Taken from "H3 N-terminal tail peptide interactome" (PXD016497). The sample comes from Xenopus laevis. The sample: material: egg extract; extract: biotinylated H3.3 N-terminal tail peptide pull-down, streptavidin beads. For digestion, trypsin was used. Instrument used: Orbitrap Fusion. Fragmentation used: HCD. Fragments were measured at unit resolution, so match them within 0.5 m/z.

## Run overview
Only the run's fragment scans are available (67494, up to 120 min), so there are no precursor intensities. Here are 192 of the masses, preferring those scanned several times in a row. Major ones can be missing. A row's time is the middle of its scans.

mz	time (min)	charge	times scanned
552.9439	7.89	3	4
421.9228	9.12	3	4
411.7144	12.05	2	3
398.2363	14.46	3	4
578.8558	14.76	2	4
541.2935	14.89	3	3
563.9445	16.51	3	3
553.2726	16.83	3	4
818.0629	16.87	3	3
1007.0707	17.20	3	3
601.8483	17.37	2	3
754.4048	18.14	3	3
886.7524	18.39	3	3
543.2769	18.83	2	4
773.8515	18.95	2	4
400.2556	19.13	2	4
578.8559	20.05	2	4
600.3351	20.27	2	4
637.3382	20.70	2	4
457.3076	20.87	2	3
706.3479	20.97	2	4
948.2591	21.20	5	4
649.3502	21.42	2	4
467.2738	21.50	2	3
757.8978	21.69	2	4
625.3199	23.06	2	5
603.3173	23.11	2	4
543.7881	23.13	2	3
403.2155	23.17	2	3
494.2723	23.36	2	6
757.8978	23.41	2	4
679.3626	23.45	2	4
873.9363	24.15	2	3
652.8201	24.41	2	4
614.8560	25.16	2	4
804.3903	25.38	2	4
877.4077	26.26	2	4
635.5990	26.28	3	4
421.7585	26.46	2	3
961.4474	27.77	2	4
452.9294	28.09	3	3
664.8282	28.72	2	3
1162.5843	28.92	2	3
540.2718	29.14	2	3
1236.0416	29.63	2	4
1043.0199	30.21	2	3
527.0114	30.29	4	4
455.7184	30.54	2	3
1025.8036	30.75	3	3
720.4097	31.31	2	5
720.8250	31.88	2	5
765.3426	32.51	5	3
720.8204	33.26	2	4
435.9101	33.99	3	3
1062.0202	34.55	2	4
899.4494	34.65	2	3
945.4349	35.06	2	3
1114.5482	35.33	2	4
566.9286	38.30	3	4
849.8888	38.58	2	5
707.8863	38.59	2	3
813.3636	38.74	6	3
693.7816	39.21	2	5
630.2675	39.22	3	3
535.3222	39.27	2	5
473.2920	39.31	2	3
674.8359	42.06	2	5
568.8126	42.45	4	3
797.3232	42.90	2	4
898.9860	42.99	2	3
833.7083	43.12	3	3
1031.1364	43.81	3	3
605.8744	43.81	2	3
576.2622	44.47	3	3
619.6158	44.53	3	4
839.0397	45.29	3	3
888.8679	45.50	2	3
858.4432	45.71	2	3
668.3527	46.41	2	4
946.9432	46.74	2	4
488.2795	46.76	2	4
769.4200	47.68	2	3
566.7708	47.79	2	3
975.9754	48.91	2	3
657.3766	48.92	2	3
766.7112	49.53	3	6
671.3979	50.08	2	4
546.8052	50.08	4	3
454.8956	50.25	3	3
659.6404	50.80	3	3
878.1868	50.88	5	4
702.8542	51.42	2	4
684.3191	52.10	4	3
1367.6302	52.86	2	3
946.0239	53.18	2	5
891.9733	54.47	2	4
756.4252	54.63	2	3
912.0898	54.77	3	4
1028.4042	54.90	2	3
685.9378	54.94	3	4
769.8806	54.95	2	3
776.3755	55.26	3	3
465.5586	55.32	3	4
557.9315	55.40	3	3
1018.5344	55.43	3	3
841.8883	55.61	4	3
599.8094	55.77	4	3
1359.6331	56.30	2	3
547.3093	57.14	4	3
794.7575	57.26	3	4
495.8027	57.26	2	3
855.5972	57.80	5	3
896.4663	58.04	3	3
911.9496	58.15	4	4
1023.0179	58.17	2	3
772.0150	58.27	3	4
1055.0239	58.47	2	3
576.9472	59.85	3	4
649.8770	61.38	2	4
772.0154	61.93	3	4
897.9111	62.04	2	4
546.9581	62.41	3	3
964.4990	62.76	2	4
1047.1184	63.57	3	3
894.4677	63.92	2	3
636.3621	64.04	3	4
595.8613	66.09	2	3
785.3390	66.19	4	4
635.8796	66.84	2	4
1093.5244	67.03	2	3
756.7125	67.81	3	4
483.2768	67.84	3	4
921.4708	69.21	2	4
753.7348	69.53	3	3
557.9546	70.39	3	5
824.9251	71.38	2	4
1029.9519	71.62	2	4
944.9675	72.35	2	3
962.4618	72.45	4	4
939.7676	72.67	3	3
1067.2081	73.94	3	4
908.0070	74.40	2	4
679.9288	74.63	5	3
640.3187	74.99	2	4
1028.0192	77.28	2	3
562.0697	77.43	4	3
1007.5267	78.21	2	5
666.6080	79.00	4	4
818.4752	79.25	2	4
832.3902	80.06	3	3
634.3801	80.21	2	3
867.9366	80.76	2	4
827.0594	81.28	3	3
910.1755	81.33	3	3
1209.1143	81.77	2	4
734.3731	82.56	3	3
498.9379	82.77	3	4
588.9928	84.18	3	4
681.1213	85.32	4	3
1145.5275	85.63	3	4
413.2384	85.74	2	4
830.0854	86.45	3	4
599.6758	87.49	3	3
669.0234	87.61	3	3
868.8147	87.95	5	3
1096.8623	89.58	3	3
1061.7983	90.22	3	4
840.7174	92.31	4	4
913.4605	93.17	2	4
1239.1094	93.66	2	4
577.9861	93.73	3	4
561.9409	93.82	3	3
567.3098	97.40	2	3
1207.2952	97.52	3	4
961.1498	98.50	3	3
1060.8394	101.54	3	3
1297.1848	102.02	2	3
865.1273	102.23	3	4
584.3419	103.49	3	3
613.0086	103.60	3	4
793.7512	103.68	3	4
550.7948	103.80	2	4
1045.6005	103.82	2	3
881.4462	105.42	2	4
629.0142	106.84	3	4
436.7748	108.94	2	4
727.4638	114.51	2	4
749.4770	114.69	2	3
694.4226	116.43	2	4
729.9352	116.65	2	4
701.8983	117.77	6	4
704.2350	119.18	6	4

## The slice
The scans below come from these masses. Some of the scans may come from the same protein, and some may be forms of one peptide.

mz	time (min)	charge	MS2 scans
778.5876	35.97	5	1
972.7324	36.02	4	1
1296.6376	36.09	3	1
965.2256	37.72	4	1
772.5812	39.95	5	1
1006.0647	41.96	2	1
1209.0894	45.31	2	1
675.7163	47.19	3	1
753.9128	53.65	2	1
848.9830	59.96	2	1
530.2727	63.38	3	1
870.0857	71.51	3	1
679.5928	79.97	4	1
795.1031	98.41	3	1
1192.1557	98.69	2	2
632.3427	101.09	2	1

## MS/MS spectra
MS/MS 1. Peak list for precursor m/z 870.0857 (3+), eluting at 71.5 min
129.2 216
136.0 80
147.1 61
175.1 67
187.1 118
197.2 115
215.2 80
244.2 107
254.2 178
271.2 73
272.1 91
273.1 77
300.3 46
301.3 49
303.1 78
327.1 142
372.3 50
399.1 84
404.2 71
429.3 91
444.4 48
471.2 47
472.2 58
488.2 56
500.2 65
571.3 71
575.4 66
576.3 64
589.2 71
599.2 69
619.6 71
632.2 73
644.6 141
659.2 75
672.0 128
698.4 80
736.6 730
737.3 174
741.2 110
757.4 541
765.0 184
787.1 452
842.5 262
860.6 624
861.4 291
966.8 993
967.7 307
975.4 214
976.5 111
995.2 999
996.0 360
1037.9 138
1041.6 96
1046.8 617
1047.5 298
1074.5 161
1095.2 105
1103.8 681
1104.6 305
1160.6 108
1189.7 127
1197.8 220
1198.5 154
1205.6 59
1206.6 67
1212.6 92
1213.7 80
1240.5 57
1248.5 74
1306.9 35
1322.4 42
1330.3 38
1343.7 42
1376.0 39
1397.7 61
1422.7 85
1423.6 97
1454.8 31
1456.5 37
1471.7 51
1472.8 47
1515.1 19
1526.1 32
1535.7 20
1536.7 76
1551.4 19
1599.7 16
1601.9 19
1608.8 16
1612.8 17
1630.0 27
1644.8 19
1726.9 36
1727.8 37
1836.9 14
Fragment ions: y1 175.1 | a2 187.1 | b2-H2O 197.2 | b2 215.2 | a3 244.2 | b3-H2O 254.2 | y2-H2O 271.2 | b3 272.1 | b5-NH3 500.2 | y12²⁺ 644.6 | b7-H2O 659.2 | y20³⁺ 698.4 | y14²⁺ 736.6 | b8-NH3 757.4 | y15²⁺ 787.1 | y8 842.5 | y16²⁺ 860.6 | y18²⁺ 966.8 | y19²⁺ 995.2 | y20-H2O²⁺ or y20-NH3²⁺ 1037.9 | y20²⁺ 1046.8 | y21²⁺ 1103.8 | y23²⁺ 1197.8 | y14-NH3 1454.8 | y14 1471.7 | y14 13C 1472.8
Proposed peptide: LTGMNCGPDFTPSFANLGRPSVGNR
Conf.: secure, 99%
Competing matches: nothing close
Protein: a variant or close relative of Eukaryotic Translation initiation factor 4 gamma 1 isoform X1 (eif4g1.L, A0A8J0V8H5)

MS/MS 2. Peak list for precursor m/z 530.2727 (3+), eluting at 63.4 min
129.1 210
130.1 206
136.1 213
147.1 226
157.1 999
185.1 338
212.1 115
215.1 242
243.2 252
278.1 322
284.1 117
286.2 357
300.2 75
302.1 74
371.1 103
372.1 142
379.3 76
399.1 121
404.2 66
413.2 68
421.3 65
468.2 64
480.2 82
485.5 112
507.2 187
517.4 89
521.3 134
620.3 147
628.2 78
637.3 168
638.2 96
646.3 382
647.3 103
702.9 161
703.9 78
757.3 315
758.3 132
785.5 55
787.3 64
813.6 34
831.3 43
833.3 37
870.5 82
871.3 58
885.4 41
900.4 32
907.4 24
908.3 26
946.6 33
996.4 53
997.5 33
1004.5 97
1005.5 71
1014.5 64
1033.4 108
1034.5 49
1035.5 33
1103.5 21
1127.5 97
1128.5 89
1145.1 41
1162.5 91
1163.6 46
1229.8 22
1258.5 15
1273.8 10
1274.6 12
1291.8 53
Fragment ions: y1-H2O 129.1 | imm Y 136.1 | y1 147.1 | a2 157.1 | b2 185.1 | y2 278.1 | y6²⁺ 379.3 | b8²⁺ 485.5 | y4 507.2 | y8²⁺ 517.4 | y5 620.3 | y10-H2O²⁺ 637.3 | y10²⁺ 646.3 | y11²⁺ 702.9 | y6 757.3 | y6 13C 758.3 | y7 870.5 | y7 13C 871.3 | y8 1033.4 | y8 13C 1034.5 | y9 1162.5 | y9 13C 1163.6
Proposed peptide: AIIEEYLHINDMK
Conf.: secure, 99%
Competing matches: nothing close
Protein: Eukaryotic Translation initiation factor 4 gamma 1 isoform X1 (eif4g1.L, A0A8J0V8H5)

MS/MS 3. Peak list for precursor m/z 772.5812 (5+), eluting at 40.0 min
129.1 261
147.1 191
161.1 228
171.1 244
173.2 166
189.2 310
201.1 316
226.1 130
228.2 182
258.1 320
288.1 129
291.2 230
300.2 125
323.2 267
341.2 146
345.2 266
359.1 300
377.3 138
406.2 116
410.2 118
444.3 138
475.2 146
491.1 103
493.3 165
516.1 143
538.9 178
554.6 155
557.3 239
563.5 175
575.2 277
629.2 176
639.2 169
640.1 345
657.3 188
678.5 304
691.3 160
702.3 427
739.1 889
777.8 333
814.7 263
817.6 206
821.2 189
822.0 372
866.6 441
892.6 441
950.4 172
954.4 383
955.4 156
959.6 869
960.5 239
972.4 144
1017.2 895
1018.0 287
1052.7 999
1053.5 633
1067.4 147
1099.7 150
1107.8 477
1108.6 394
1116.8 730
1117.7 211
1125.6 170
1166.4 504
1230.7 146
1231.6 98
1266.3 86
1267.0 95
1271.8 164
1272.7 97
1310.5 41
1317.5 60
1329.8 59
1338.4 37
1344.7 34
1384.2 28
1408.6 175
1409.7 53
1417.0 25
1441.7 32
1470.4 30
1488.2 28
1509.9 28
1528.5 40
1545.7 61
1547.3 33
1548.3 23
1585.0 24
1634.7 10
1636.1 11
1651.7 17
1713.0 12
Fragment ions: y1-H2O 129.1 | y1 147.1 | a2 161.1 | b2-H2O 171.1 | b2 189.2 | b3-H2O 258.1 | y3 291.2 | b4-H2O 359.1 | b4 377.3 | y4 406.2 | b6-H2O 557.3 | b6 575.2 | y19³⁺ 678.5 | y20³⁺ 702.3 | y22³⁺ 777.8 | y16²⁺ 866.6 | y26³⁺ 892.6 | y18²⁺ or y28³⁺ 959.6 | y9 972.4 | y19²⁺ 1017.2 | y20²⁺ 1052.7 | b11-H2O 1067.4 | y21²⁺ 1116.8 | y22²⁺ 1166.4 | y23²⁺ 1230.7 | y24²⁺ 1266.3 | y12 1271.8 | y12 13C 1272.7 | b14-H2O 1310.5 | y26²⁺ 1338.4 | y13 1408.6 | y13 13C 1409.7 | b16 1528.5
Proposed peptide: TSSTPTPPQSTVGSAEVQAN(+0.98)GESVHHVTVVVRPDDGSK
Conf.: probable, 90%
Competing matches: nothing close
Protein: a variant or close relative of Eukaryotic Translation initiation factor 4 gamma 1 isoform X1 (eif4g1.L, A0A8J0V8H5)

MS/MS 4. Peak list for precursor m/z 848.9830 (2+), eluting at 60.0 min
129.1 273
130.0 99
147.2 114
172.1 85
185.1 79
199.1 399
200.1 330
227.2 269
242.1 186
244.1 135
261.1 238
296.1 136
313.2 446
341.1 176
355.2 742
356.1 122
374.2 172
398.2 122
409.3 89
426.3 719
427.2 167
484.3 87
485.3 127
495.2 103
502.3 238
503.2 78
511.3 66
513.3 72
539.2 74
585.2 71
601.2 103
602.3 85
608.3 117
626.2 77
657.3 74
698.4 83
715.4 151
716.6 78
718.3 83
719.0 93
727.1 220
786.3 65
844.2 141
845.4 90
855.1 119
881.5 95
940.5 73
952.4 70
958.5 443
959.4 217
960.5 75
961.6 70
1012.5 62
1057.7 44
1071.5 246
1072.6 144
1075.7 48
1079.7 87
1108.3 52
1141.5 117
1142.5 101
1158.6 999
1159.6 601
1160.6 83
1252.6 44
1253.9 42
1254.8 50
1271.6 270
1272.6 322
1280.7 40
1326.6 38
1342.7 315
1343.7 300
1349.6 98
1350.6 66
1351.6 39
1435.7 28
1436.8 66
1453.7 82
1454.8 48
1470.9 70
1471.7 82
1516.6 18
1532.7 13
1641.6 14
Fragment ions: y1-H2O 129.1 | y1 147.2 | a2 199.1 | b2 227.2 | y2-NH3 244.1 | y2 261.1 | b3 355.2 | b3 13C 356.1 | y3 374.2 | a4 398.2 | b4-NH3 409.3 | b4 426.3 | b4 13C 427.2 | y4-H2O 484.3 | y4-NH3 485.3 | y4 502.3 | y4 13C 503.2 | a5 511.3 | b5 539.2 | y5 601.2 | b6-H2O 608.3 | y6-NH3 698.4 | y6 715.4 | y6 13C 716.6 | y8-H2O 940.5 | y8 958.5 | y8 13C 959.4 | y9 1071.5 | y9 13C 1072.6 | y10-NH3 1141.5 | y10-NH3 13C 1142.5 | y10 1158.6 | y10 13C 1159.6 | y11 1271.6 | y12 1342.7 | y12 13C 1343.7 | b13 1436.8 | y13-NH3 1453.7 | y13-NH3 13C 1454.8 | b14-H2O 1532.7
Proposed peptide: IIQAISLNENVQLNK
Conf.: secure, 99%
Competing matches: nothing close
Protein: Eukaryotic Translation initiation factor 4 gamma 1 isoform X1 (eif4g1.L, A0A8J0V8H5)

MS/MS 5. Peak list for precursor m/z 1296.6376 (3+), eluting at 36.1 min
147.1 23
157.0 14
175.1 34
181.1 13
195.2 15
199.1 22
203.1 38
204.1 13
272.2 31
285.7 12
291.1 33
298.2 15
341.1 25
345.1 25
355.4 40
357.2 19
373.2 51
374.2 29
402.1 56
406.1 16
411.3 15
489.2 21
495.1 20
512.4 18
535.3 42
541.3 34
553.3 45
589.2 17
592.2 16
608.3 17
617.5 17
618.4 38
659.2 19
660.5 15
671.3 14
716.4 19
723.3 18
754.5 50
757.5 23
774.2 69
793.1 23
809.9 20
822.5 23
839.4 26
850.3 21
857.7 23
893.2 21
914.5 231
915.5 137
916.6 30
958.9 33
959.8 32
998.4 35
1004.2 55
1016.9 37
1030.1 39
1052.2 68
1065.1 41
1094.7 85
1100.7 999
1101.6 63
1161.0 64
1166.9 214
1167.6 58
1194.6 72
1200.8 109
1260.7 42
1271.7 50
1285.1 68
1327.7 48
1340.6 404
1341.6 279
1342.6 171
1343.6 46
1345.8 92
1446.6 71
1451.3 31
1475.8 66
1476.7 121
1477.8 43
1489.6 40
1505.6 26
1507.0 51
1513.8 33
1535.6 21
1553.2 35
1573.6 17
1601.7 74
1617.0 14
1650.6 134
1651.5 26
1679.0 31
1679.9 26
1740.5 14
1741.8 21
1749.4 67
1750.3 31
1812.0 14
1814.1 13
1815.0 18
Fragment ions: y1 147.1 | a2 175.1 | b2 203.1 | b3-H2O 272.2 | y3 291.1 | b4-H2O 373.2 | y6 618.4 | b10 998.4 | y20²⁺ 1052.2 | y32-H2O³⁺ 1094.7 | y32³⁺ 1100.7 | y34³⁺ 1166.9 | y12 1271.7 | y26²⁺ 1345.8 | y30²⁺ 1553.2 | y32²⁺ 1650.6 | b34²⁺ 1741.8 | y34²⁺ 1749.4
Proposed peptide: TTSTPTPPQSTVGSSEVQANGESVHHVTVVVRPDDGSK
Conf.: secure, 98%
Competing matches: nothing close
Protein: Eukaryotic Translation initiation factor 4 gamma 1 isoform X1 (eif4g1.L, A0A8J0V8H5)

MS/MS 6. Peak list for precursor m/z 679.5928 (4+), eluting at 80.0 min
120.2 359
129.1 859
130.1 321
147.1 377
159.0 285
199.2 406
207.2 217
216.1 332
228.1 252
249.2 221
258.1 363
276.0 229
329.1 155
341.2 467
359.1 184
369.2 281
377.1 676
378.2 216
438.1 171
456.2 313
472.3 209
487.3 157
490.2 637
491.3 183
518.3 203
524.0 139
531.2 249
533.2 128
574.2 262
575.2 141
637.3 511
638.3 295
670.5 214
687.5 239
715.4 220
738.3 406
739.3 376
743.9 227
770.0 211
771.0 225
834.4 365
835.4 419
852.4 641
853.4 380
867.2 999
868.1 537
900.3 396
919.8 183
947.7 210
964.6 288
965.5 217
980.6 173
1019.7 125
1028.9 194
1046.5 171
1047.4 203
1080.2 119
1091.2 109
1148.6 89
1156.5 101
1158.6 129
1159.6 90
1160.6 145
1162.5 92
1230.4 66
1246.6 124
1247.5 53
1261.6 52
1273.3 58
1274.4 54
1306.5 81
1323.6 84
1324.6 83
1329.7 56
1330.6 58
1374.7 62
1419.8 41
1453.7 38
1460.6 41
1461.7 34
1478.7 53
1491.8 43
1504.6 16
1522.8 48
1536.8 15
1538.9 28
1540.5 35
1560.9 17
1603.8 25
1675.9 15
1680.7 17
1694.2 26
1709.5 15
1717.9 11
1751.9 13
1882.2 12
Fragment ions: imm F 120.2 | y1-H2O 129.1 | y1 147.1 | imm W 159.0 | y2-H2O 258.1 | y2 276.0 | y3-H2O or a4 359.1 | b4-H2O 369.2 | y3 377.1 | y3 13C 378.2 | b5-H2O 456.2 | y4-H2O 472.3 | y4 490.2 | y4 13C 491.3 | b9²⁺ 533.2 | y5 637.3 | y6 738.3 | y13²⁺ 770.0 | y7-NH3 835.4 | y7 852.4 | y7 13C 853.4 | y15²⁺ or b8-NH3 900.3 | y16²⁺ 964.6 | y8 965.5 | b17-H2O²⁺ 980.6 | y17²⁺ 1028.9 | b9-H2O 1046.5 | b9-NH3 1047.4 | b10-NH3 1160.6 | b11-H2O 1246.6 | y11-NH3 1306.5 | y11 1323.6 | y11 13C 1324.6 | b12-H2O 1374.7
Proposed peptide: ESGLSWKEFLSKDQDINTFITEK
Conf.: secure, 99%
Competing matches: nothing close
Protein: Eukaryotic Translation initiation factor 4 gamma 1 isoform X1 (eif4g1.L, A0A8J0V8H5)

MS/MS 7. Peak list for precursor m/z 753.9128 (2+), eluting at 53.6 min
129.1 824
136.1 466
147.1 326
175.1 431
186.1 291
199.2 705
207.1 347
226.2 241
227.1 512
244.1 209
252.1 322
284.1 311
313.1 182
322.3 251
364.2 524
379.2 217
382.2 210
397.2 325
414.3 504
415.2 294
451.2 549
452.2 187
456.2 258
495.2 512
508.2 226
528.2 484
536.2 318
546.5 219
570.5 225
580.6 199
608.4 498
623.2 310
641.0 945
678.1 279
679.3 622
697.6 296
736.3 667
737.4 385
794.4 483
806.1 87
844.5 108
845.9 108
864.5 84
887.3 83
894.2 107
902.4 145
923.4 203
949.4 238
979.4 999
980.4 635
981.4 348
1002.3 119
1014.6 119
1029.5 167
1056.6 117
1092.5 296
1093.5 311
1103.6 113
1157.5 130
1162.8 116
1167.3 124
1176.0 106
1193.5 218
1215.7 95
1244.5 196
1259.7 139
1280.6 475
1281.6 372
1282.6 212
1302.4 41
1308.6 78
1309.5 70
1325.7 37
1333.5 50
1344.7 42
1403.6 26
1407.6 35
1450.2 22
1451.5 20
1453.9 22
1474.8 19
Fragment ions: y1 175.1 | a2 199.2 | b2 227.1 | b4-H2O 397.2 | b4 415.2 | y3 451.2 | y3 13C 452.2 | b5 528.2 | y11²⁺ 641.0 | y5 679.3 | y12²⁺ 697.6 | y6 794.4 | b9-H2O 923.4 | y8 979.4 | y8 13C 980.4 | b10 1056.6 | y9 1092.5 | y10 1193.5 | y11 1280.6 | y11 13C 1281.6
Proposed peptide: LLSTIGKDLDFER
Conf.: secure, 99%
Competing matches: nothing close
Protein: Eukaryotic Translation initiation factor 4 gamma 1 isoform X1 (eif4g1.L, A0A8J0V8H5)

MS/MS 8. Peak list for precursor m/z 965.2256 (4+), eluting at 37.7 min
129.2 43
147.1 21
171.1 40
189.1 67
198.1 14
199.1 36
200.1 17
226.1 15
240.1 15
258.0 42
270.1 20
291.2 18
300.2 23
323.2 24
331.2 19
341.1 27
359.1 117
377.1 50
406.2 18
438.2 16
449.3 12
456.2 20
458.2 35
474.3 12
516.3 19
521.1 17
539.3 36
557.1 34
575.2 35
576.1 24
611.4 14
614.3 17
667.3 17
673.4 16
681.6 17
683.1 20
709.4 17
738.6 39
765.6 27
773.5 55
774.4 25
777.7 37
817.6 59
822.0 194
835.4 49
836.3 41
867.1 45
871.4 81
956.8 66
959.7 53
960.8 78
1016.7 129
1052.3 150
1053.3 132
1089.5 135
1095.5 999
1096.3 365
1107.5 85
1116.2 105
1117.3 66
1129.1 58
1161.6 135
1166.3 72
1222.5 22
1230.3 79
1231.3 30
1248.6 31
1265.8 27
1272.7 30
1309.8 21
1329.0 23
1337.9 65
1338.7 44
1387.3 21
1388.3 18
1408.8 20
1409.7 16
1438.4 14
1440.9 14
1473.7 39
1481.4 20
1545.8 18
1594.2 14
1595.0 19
Relative to scan 3, this peptide measures about 1.00 Da lighter. Shared peaks include scan 3's b2, b4, b6, y1, y19²⁺, y20²⁺, y23²⁺ and y26²⁺.
Fragment ions: y1-H2O 129.2 | y1 147.1 | b2-H2O 171.1 | b2 189.1 | b4-H2O 359.1 | b4 377.1 | b6 575.2 | y14²⁺ 773.5 | y18²⁺ 959.7 | precursor-H2O⁴⁺ 960.8 | y19²⁺ 1016.7 | y20²⁺ 1052.3 | y32³⁺ 1095.5 | y21²⁺ 1116.2 | y33³⁺ 1129.1 | y34³⁺ 1161.6 | y23²⁺ 1230.3 | y24²⁺ 1265.8 | y26²⁺ 1337.9 | y27²⁺ 1387.3
Proposed peptide: TSSTPTPPQSTVGSAEVQANGESVHHVTVVVRPDDGSK
Conf.: secure, 99%
Competing matches: nothing close
Protein: a variant or close relative of Eukaryotic Translation initiation factor 4 gamma 1 isoform X1 (eif4g1.L, A0A8J0V8H5)

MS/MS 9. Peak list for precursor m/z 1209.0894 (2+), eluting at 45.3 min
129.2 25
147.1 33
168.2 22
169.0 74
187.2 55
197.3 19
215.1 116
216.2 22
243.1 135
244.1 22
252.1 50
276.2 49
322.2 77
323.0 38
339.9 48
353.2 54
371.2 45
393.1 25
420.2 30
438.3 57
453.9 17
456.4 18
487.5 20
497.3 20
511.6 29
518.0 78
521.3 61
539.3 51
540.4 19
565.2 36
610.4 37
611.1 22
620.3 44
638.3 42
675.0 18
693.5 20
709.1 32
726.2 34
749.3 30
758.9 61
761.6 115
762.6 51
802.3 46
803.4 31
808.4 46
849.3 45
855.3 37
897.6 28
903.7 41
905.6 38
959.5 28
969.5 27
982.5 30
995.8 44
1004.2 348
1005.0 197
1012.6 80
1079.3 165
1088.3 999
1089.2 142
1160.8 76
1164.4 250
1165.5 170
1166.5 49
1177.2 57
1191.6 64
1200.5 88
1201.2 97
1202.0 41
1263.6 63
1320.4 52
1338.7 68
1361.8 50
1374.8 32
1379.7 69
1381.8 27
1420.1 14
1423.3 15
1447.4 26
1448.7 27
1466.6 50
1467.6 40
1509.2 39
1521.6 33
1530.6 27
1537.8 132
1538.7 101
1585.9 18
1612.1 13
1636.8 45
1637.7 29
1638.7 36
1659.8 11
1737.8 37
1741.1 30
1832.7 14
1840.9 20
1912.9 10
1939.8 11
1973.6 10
Fragment ions: y1 147.1 | a2 215.1 | b2 243.1 | y2 276.2 | b3-H2O 322.2 | y3-H2O 371.2 | b4-H2O 393.1 | y7 849.3 | y19²⁺ 1004.2 | y21-H2O²⁺ or y21-NH3²⁺ 1079.3 | y21²⁺ 1088.3 | y10 1164.4 | y10 13C 1165.5 | y12 1379.7 | y13-H2O 1448.7 | y13 1466.6 | y13 13C 1467.6 | y14 1537.8 | y14 13C 1538.7 | y15 1636.8 | b17-NH3 1638.7 | y16 1737.8
Proposed peptide: EIPAPTATVASSKPSMSEDELEK
Conf.: secure, 99%
Competing matches: nothing close
Protein: Eukaryotic Translation initiation factor 4 gamma 1 isoform X1 (eif4g1.L, A0A8J0V8H5)

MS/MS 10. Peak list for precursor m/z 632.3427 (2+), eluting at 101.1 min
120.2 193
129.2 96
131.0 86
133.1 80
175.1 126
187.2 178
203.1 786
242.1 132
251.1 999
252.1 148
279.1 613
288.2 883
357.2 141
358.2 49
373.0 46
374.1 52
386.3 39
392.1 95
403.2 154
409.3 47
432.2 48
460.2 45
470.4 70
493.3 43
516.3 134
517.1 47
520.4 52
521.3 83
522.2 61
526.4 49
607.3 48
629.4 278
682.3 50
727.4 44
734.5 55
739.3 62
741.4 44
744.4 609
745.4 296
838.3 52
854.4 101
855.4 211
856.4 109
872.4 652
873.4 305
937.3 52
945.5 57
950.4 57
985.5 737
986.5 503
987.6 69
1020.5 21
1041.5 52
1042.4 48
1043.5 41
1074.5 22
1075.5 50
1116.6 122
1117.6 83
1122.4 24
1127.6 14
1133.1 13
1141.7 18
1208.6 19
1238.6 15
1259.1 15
Fragment ions: y1 175.1 | a2 251.1 | b2 279.1 | y2 288.2 | b3-H2O 374.1 | y3-NH3 386.3 | b3 392.1 | y3 403.2 | y8²⁺ 493.3 | y4 516.3 | y4 13C 517.1 | a5 607.3 | y5 629.4 | y6-NH3 727.4 | y6 744.4 | y6 13C 745.4 | y7-H2O 854.4 | y7-NH3 855.4 | y7-NH3 13C 856.4 | y7 872.4 | y7 13C 873.4 | y8 985.5 | y8 13C 986.5 | y9 1116.6 | y9 13C 1117.6
Proposed peptide: FMLQDLIDLR
Conf.: probable, 85%
Competing matches: FMLQDIIDLR (outside chance, 15%)
The sequence fits with Ile and with Leu.
Protein: Eukaryotic Translation initiation factor 4 gamma 1 isoform X1 (eif4g1.L, A0A8J0V8H5)

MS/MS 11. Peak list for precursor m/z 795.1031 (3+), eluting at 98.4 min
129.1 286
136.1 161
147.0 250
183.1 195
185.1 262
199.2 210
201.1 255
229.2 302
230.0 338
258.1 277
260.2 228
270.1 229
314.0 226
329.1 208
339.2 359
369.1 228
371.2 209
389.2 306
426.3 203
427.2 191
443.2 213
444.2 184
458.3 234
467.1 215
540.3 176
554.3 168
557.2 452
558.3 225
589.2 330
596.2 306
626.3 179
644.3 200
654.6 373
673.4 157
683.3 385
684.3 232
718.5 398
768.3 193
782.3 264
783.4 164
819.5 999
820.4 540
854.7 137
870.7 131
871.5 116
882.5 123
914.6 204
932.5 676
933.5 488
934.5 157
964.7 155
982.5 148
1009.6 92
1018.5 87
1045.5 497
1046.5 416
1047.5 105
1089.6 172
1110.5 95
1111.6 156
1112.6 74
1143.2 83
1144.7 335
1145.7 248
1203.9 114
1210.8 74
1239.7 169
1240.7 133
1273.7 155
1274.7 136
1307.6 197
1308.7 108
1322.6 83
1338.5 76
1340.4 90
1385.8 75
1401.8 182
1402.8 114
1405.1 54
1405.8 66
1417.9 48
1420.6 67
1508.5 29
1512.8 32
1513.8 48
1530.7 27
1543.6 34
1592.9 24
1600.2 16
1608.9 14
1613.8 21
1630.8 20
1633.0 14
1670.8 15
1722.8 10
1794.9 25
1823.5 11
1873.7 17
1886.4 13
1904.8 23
Fragment ions: y1-H2O 129.1 | y1 147.0 | a2 201.1 | b2 229.2 | y2 260.2 | y3-H2O or b7²⁺ 371.2 | y3 389.2 | b4 458.3 | b5-NH3 540.3 | b5 557.2 | b5 13C 558.3 | y5 589.2 | b6-H2O 626.3 | b6 644.3 | y6 718.5 | y7 819.5 | y7 13C 820.4 | y15²⁺ 870.7 | y8 932.5 | y8 13C 933.5 | b9 982.5 | y18-H2O²⁺ 1018.5 | y9 1045.5 | y9 13C 1046.5 | b10 1110.5 | y10 1144.7 | y10 13C 1145.7 | b11 1239.7 | b11 13C 1240.7 | y11 1273.7 | y11 13C 1274.7 | y12 1401.8 | y12 13C 1402.8 | y13-NH3 1512.8 | b16 1794.9
Proposed peptide: LDTQVSPLQQEVLLTETVELK
Conf.: secure, 99%
Competing matches: nothing close
Protein: a variant or close relative of Eukaryotic Translation initiation factor 4 gamma 1 isoform X1 (eif4g1.L, A0A8J0V8H5)

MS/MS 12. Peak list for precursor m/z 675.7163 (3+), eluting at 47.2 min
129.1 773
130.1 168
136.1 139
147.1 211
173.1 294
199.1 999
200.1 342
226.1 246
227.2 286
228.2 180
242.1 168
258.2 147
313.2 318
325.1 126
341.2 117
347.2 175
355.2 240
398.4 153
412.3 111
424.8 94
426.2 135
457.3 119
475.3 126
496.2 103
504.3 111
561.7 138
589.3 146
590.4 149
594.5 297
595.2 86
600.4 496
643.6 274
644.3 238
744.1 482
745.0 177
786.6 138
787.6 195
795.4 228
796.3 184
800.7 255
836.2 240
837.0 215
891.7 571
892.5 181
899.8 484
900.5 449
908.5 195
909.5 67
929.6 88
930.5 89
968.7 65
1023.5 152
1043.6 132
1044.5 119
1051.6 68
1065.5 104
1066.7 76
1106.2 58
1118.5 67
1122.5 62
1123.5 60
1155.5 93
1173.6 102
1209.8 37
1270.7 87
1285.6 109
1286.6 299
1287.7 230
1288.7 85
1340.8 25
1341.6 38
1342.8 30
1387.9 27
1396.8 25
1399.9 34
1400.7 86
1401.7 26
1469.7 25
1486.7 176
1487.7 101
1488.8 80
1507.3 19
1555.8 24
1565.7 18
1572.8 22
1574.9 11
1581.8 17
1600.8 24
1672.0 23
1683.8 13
Relative to scan 4, this peptide measures about 328.18 Da heavier. The peaks in common include scan 4's b2, b3, b4 and y1. Shifted by that mass: scan 4's y2 to 589.3 (y5 here), y5 to 929.6 (y8 here), y6 to 1043.6 (y9 here), y8 to 1286.6 (y11 here), y9 to 1399.9 (y12 here).
Fragment ions: y1-H2O 129.1 | y1 147.1 | a2 199.1 | b2 227.2 | y2-H2O 258.2 | y3 347.2 | b3 355.2 | b4 426.2 | y4-H2O 457.3 | y4 475.3 | y5 589.3 | y16³⁺ 600.4 | y11²⁺ 644.3 | y13²⁺ 744.1 | y14²⁺ 800.7 | y15²⁺ 836.2 | y16²⁺ 899.8 | y8 929.6 | y9 1043.6 | y11 1286.6 | y11 13C 1287.7 | y12 1399.9 | y13-NH3 1469.7 | y13 1486.7 | y13 13C 1487.7
Proposed peptide: IIQAISLNENVQLNKAEK
Conf.: secure, 99%
Competing matches: nothing close
Protein: Eukaryotic Translation initiation factor 4 gamma 1 isoform X1 (eif4g1.L, A0A8J0V8H5)

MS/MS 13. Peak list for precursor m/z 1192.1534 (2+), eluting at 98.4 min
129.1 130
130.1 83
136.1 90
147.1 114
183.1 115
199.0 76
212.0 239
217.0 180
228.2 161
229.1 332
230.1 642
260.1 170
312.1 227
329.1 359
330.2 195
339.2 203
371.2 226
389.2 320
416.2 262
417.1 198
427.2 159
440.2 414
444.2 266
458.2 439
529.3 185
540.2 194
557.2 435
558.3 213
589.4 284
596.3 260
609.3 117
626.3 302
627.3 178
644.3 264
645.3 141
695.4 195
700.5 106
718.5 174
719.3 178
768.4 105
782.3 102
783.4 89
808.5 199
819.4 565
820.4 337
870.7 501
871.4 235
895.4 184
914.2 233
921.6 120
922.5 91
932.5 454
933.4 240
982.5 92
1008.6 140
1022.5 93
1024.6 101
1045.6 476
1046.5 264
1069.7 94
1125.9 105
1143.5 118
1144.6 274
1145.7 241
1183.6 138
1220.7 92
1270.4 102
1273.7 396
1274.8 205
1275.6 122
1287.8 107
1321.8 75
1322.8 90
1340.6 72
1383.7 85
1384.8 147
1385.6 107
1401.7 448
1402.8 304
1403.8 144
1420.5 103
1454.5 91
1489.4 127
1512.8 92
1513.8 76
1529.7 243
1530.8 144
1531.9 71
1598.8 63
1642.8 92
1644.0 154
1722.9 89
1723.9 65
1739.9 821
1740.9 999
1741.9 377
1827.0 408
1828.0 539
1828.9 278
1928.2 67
Same neutral mass as scan 11, in a different charge state and at about the same time. Shared peaks include that scan's y6, y7, y8, y9, y10, y11, y12 and y15²⁺.
Fragment ions: y1-H2O 129.1 | y1 147.1 | b2 229.1 | y2 260.1 | b3-H2O 312.1 | b3 330.2 | y3-H2O 371.2 | y3 389.2 | b4-H2O 440.2 | b4 458.2 | a5 529.3 | b5-NH3 540.2 | b5 557.2 | b5 13C 558.3 | y5 589.4 | b6-H2O 626.3 | b6 644.3 | b6 13C 645.3 | y6 718.5 | y7 819.4 | y7 13C 820.4 | y15²⁺ 870.7 | y16²⁺ 914.2 | y8 932.5 | y8 13C 933.4 | b9 982.5 | y9 1045.6 | y9 13C 1046.5 | y10 1144.6 | y10 13C 1145.7 | y11 1273.7 | y11 13C 1274.8 | y12-H2O 1383.7 | y12-NH3 1384.8 | y12-NH3 13C 1385.6 | y12 1401.7 | y12 13C 1402.8 | y13-NH3 1512.8 | y13-NH3 13C 1513.8 | y13 1529.7 | y13 13C 1530.8 | y14 1642.8 | y15-NH3 1722.9 | y15-NH3 13C 1723.9 | y15 1739.9 | y15 13C 1740.9 | y16 1827.0 | y16 13C 1828.0
Proposed peptide: LDTQVSPLQQEVLLTETVELK
Conf.: secure, 99%
Competing matches: nothing close
Protein: a variant or close relative of Eukaryotic Translation initiation factor 4 gamma 1 isoform X1 (eif4g1.L, A0A8J0V8H5)

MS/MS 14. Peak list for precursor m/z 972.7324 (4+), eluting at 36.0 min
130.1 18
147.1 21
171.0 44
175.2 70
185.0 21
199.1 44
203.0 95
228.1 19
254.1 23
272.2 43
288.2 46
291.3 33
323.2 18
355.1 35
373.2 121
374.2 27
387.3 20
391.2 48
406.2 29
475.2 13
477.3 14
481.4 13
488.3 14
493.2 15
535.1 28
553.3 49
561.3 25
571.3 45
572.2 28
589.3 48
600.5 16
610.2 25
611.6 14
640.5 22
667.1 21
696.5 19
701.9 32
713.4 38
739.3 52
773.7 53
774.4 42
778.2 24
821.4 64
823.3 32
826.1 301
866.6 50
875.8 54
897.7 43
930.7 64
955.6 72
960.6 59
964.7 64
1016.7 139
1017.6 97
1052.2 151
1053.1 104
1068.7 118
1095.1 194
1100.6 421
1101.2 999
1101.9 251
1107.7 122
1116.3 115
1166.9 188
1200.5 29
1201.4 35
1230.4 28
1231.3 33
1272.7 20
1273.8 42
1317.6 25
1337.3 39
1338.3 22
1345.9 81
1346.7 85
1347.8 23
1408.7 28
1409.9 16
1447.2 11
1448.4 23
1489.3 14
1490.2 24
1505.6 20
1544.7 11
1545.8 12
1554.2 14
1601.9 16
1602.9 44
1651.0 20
The same neutral mass as scan 5, at another charge and at about the same time. The peaks in common include scan 5's b2, y1, y3, y20²⁺, y26²⁺, y32³⁺ and y34³⁺.
Fragment ions: y1 147.1 | a2 175.2 | b2-H2O 185.0 | b2 203.0 | b3-H2O 272.2 | y3 291.3 | b4-H2O 373.2 | b4-H2O 13C 374.2 | b4 391.2 | y4 406.2 | a6 561.3 | b6-H2O 571.3 | b6 589.3 | y16²⁺ 866.6 | y9-NH3 955.6 | y19²⁺ 1016.7 | y20²⁺ 1052.2 | y32³⁺ 1100.6 | y21²⁺ 1116.3 | y34³⁺ 1166.9 | y23²⁺ 1230.4 | y24²⁺ 1273.8 | y26²⁺ 1345.9 | y13 1408.7 | y13 13C 1409.9
Proposed peptide: TTSTPTPPQSTVGSSEVQANGESVHHVTVVVRPDDGSK
Conf.: secure, 99%
Competing matches: nothing close
Protein: Eukaryotic Translation initiation factor 4 gamma 1 isoform X1 (eif4g1.L, A0A8J0V8H5)

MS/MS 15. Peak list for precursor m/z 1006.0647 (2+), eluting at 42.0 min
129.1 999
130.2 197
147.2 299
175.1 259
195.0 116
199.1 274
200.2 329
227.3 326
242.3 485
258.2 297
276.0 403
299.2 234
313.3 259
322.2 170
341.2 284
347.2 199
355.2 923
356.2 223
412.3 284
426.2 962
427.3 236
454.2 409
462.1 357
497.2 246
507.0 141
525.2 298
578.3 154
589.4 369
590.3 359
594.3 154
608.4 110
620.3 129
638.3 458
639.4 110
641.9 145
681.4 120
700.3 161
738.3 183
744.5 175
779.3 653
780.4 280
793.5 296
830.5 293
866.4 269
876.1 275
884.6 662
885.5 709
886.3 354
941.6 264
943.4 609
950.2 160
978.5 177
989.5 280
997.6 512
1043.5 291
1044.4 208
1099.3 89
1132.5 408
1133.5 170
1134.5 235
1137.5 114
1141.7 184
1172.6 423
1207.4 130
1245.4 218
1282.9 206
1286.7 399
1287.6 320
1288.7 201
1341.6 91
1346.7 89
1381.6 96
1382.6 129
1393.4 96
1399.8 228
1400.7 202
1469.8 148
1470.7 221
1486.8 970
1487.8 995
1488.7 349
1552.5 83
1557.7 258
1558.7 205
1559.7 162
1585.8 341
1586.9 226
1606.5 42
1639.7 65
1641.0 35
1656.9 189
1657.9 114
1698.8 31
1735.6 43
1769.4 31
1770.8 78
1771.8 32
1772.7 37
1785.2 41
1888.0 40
Fragment ions: y1-H2O 129.1 | y1 147.2 | a2 199.1 | b2 227.3 | y2-H2O 258.2 | y2 276.0 | y3 347.2 | b3 355.2 | b3 13C 356.2 | b4 426.2 | b4 13C 427.3 | a5 497.2 | b5 525.2 | y5 589.4 | b6-H2O 594.3 | y12²⁺ 700.3 | y14²⁺ 793.5 | y7 830.5 | y9 1043.5 | y9 13C 1044.4 | y10 1172.6 | y11 1286.7 | y11 13C 1287.6 | y12-NH3 1382.6 | y12 1399.8 | y12 13C 1400.7 | y13-NH3 1469.8 | y13 1486.8 | y13 13C 1487.8 | y14 1585.8 | y14 13C 1586.9 | y15-NH3 1639.7 | y15 1656.9 | y15 13C 1657.9 | y16 1785.2
Proposed peptide: IIQAVSLNENVQLNKAEK
Conf.: secure, 99%
Competing matches: nothing close
Protein: a variant or close relative of Eukaryotic Translation initiation factor 4 gamma 1 isoform X1 (eif4g1.L, A0A8J0V8H5)

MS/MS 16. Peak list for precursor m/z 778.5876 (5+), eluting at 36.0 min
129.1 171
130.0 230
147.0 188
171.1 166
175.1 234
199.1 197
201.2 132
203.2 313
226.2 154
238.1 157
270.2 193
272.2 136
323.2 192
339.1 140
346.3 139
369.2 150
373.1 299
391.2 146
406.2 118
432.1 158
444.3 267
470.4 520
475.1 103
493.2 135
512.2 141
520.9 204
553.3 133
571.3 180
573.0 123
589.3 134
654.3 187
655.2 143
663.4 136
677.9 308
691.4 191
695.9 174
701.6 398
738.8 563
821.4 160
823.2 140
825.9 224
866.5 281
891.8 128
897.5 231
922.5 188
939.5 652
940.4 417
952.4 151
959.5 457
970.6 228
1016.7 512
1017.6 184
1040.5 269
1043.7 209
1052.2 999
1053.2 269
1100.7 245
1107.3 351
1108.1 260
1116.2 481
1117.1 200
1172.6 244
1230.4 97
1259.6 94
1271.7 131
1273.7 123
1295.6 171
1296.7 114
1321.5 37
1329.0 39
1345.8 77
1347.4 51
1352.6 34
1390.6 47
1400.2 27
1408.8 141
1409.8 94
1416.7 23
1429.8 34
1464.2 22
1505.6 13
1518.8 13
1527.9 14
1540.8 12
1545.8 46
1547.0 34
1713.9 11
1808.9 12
Fragment ions: y1-H2O 129.1 | y1-NH3 130.0 | y1 147.0 | a2 175.1 | b2 203.2 | b3-H2O 272.2 | b4-H2O 373.1 | b4 391.2 | y4 406.2 | b6-H2O 571.3 | b6 589.3 | y19³⁺ 677.9 | y15²⁺ 823.2 | y16²⁺ 866.5 | y26³⁺ 897.5 | y18²⁺ 959.5 | a10 970.6 | y19²⁺ 1016.7 | y20²⁺ 1052.2 | y32³⁺ 1100.7 | y21-H2O²⁺ 1107.3 | y21²⁺ 1116.2 | y11 1172.6 | y23²⁺ 1230.4 | y12 1271.7 | y24²⁺ 1273.7 | y26²⁺ 1345.8 | y13-H2O 1390.6 | b28-H2O²⁺ 1400.2 | y13 1408.8 | y13 13C 1409.8 | b15 1429.8 | y14 1545.8 | y14 13C 1547.0
Proposed peptide: TTSTPTPPQSTVGSSEVQANGESVHHVTVVVRPDDGSK as its M+1 isotope
Conf.: probable, 95%
Competing matches: nothing close
Protein: Eukaryotic Translation initiation factor 4 gamma 1 isoform X1 (eif4g1.L, A0A8J0V8H5)

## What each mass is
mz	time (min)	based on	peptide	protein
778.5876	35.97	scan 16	TTSTPTPPQSTVGSSEVQANGESVHHVTVVVRPDDGSK as its M+1 isotope	eif4g1.L
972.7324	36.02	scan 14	TTSTPTPPQSTVGSSEVQANGESVHHVTVVVRPDDGSK	eif4g1.L
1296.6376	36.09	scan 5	TTSTPTPPQSTVGSSEVQANGESVHHVTVVVRPDDGSK	eif4g1.L
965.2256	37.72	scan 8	TSSTPTPPQSTVGSAEVQANGESVHHVTVVVRPDDGSK	a variant or close relative of eif4g1.L
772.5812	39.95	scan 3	TSSTPTPPQSTVGSAEVQAN(+0.98)GESVHHVTVVVRPDDGSK	a variant or close relative of eif4g1.L
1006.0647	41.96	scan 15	IIQAVSLNENVQLNKAEK	a variant or close relative of eif4g1.L
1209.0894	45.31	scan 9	EIPAPTATVASSKPSMSEDELEK	eif4g1.L
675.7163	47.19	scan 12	IIQAISLNENVQLNKAEK	eif4g1.L
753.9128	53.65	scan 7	LLSTIGKDLDFER	eif4g1.L
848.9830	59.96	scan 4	IIQAISLNENVQLNK	eif4g1.L
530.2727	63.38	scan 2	AIIEEYLHINDMK	eif4g1.L
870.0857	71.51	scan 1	LTGMNCGPDFTPSFANLGRPSVGNR	a variant or close relative of eif4g1.L
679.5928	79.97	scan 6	ESGLSWKEFLSKDQDINTFITEK	eif4g1.L
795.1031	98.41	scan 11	LDTQVSPLQQEVLLTETVELK	a variant or close relative of eif4g1.L
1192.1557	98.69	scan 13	LDTQVSPLQQEVLLTETVELK	a variant or close relative of eif4g1.L
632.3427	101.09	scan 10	FMLQDLIDLR	eif4g1.L

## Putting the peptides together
- Scans 1, 2, 3, 4, 5, 6, 7, 8, 9, 10, 11, 12, 13, 14, 15 and 16: 12 peptides of Eukaryotic Translation initiation factor 4 gamma 1 isoform X1 (eif4g1.L, A0A8J0V8H5) or of its close relatives.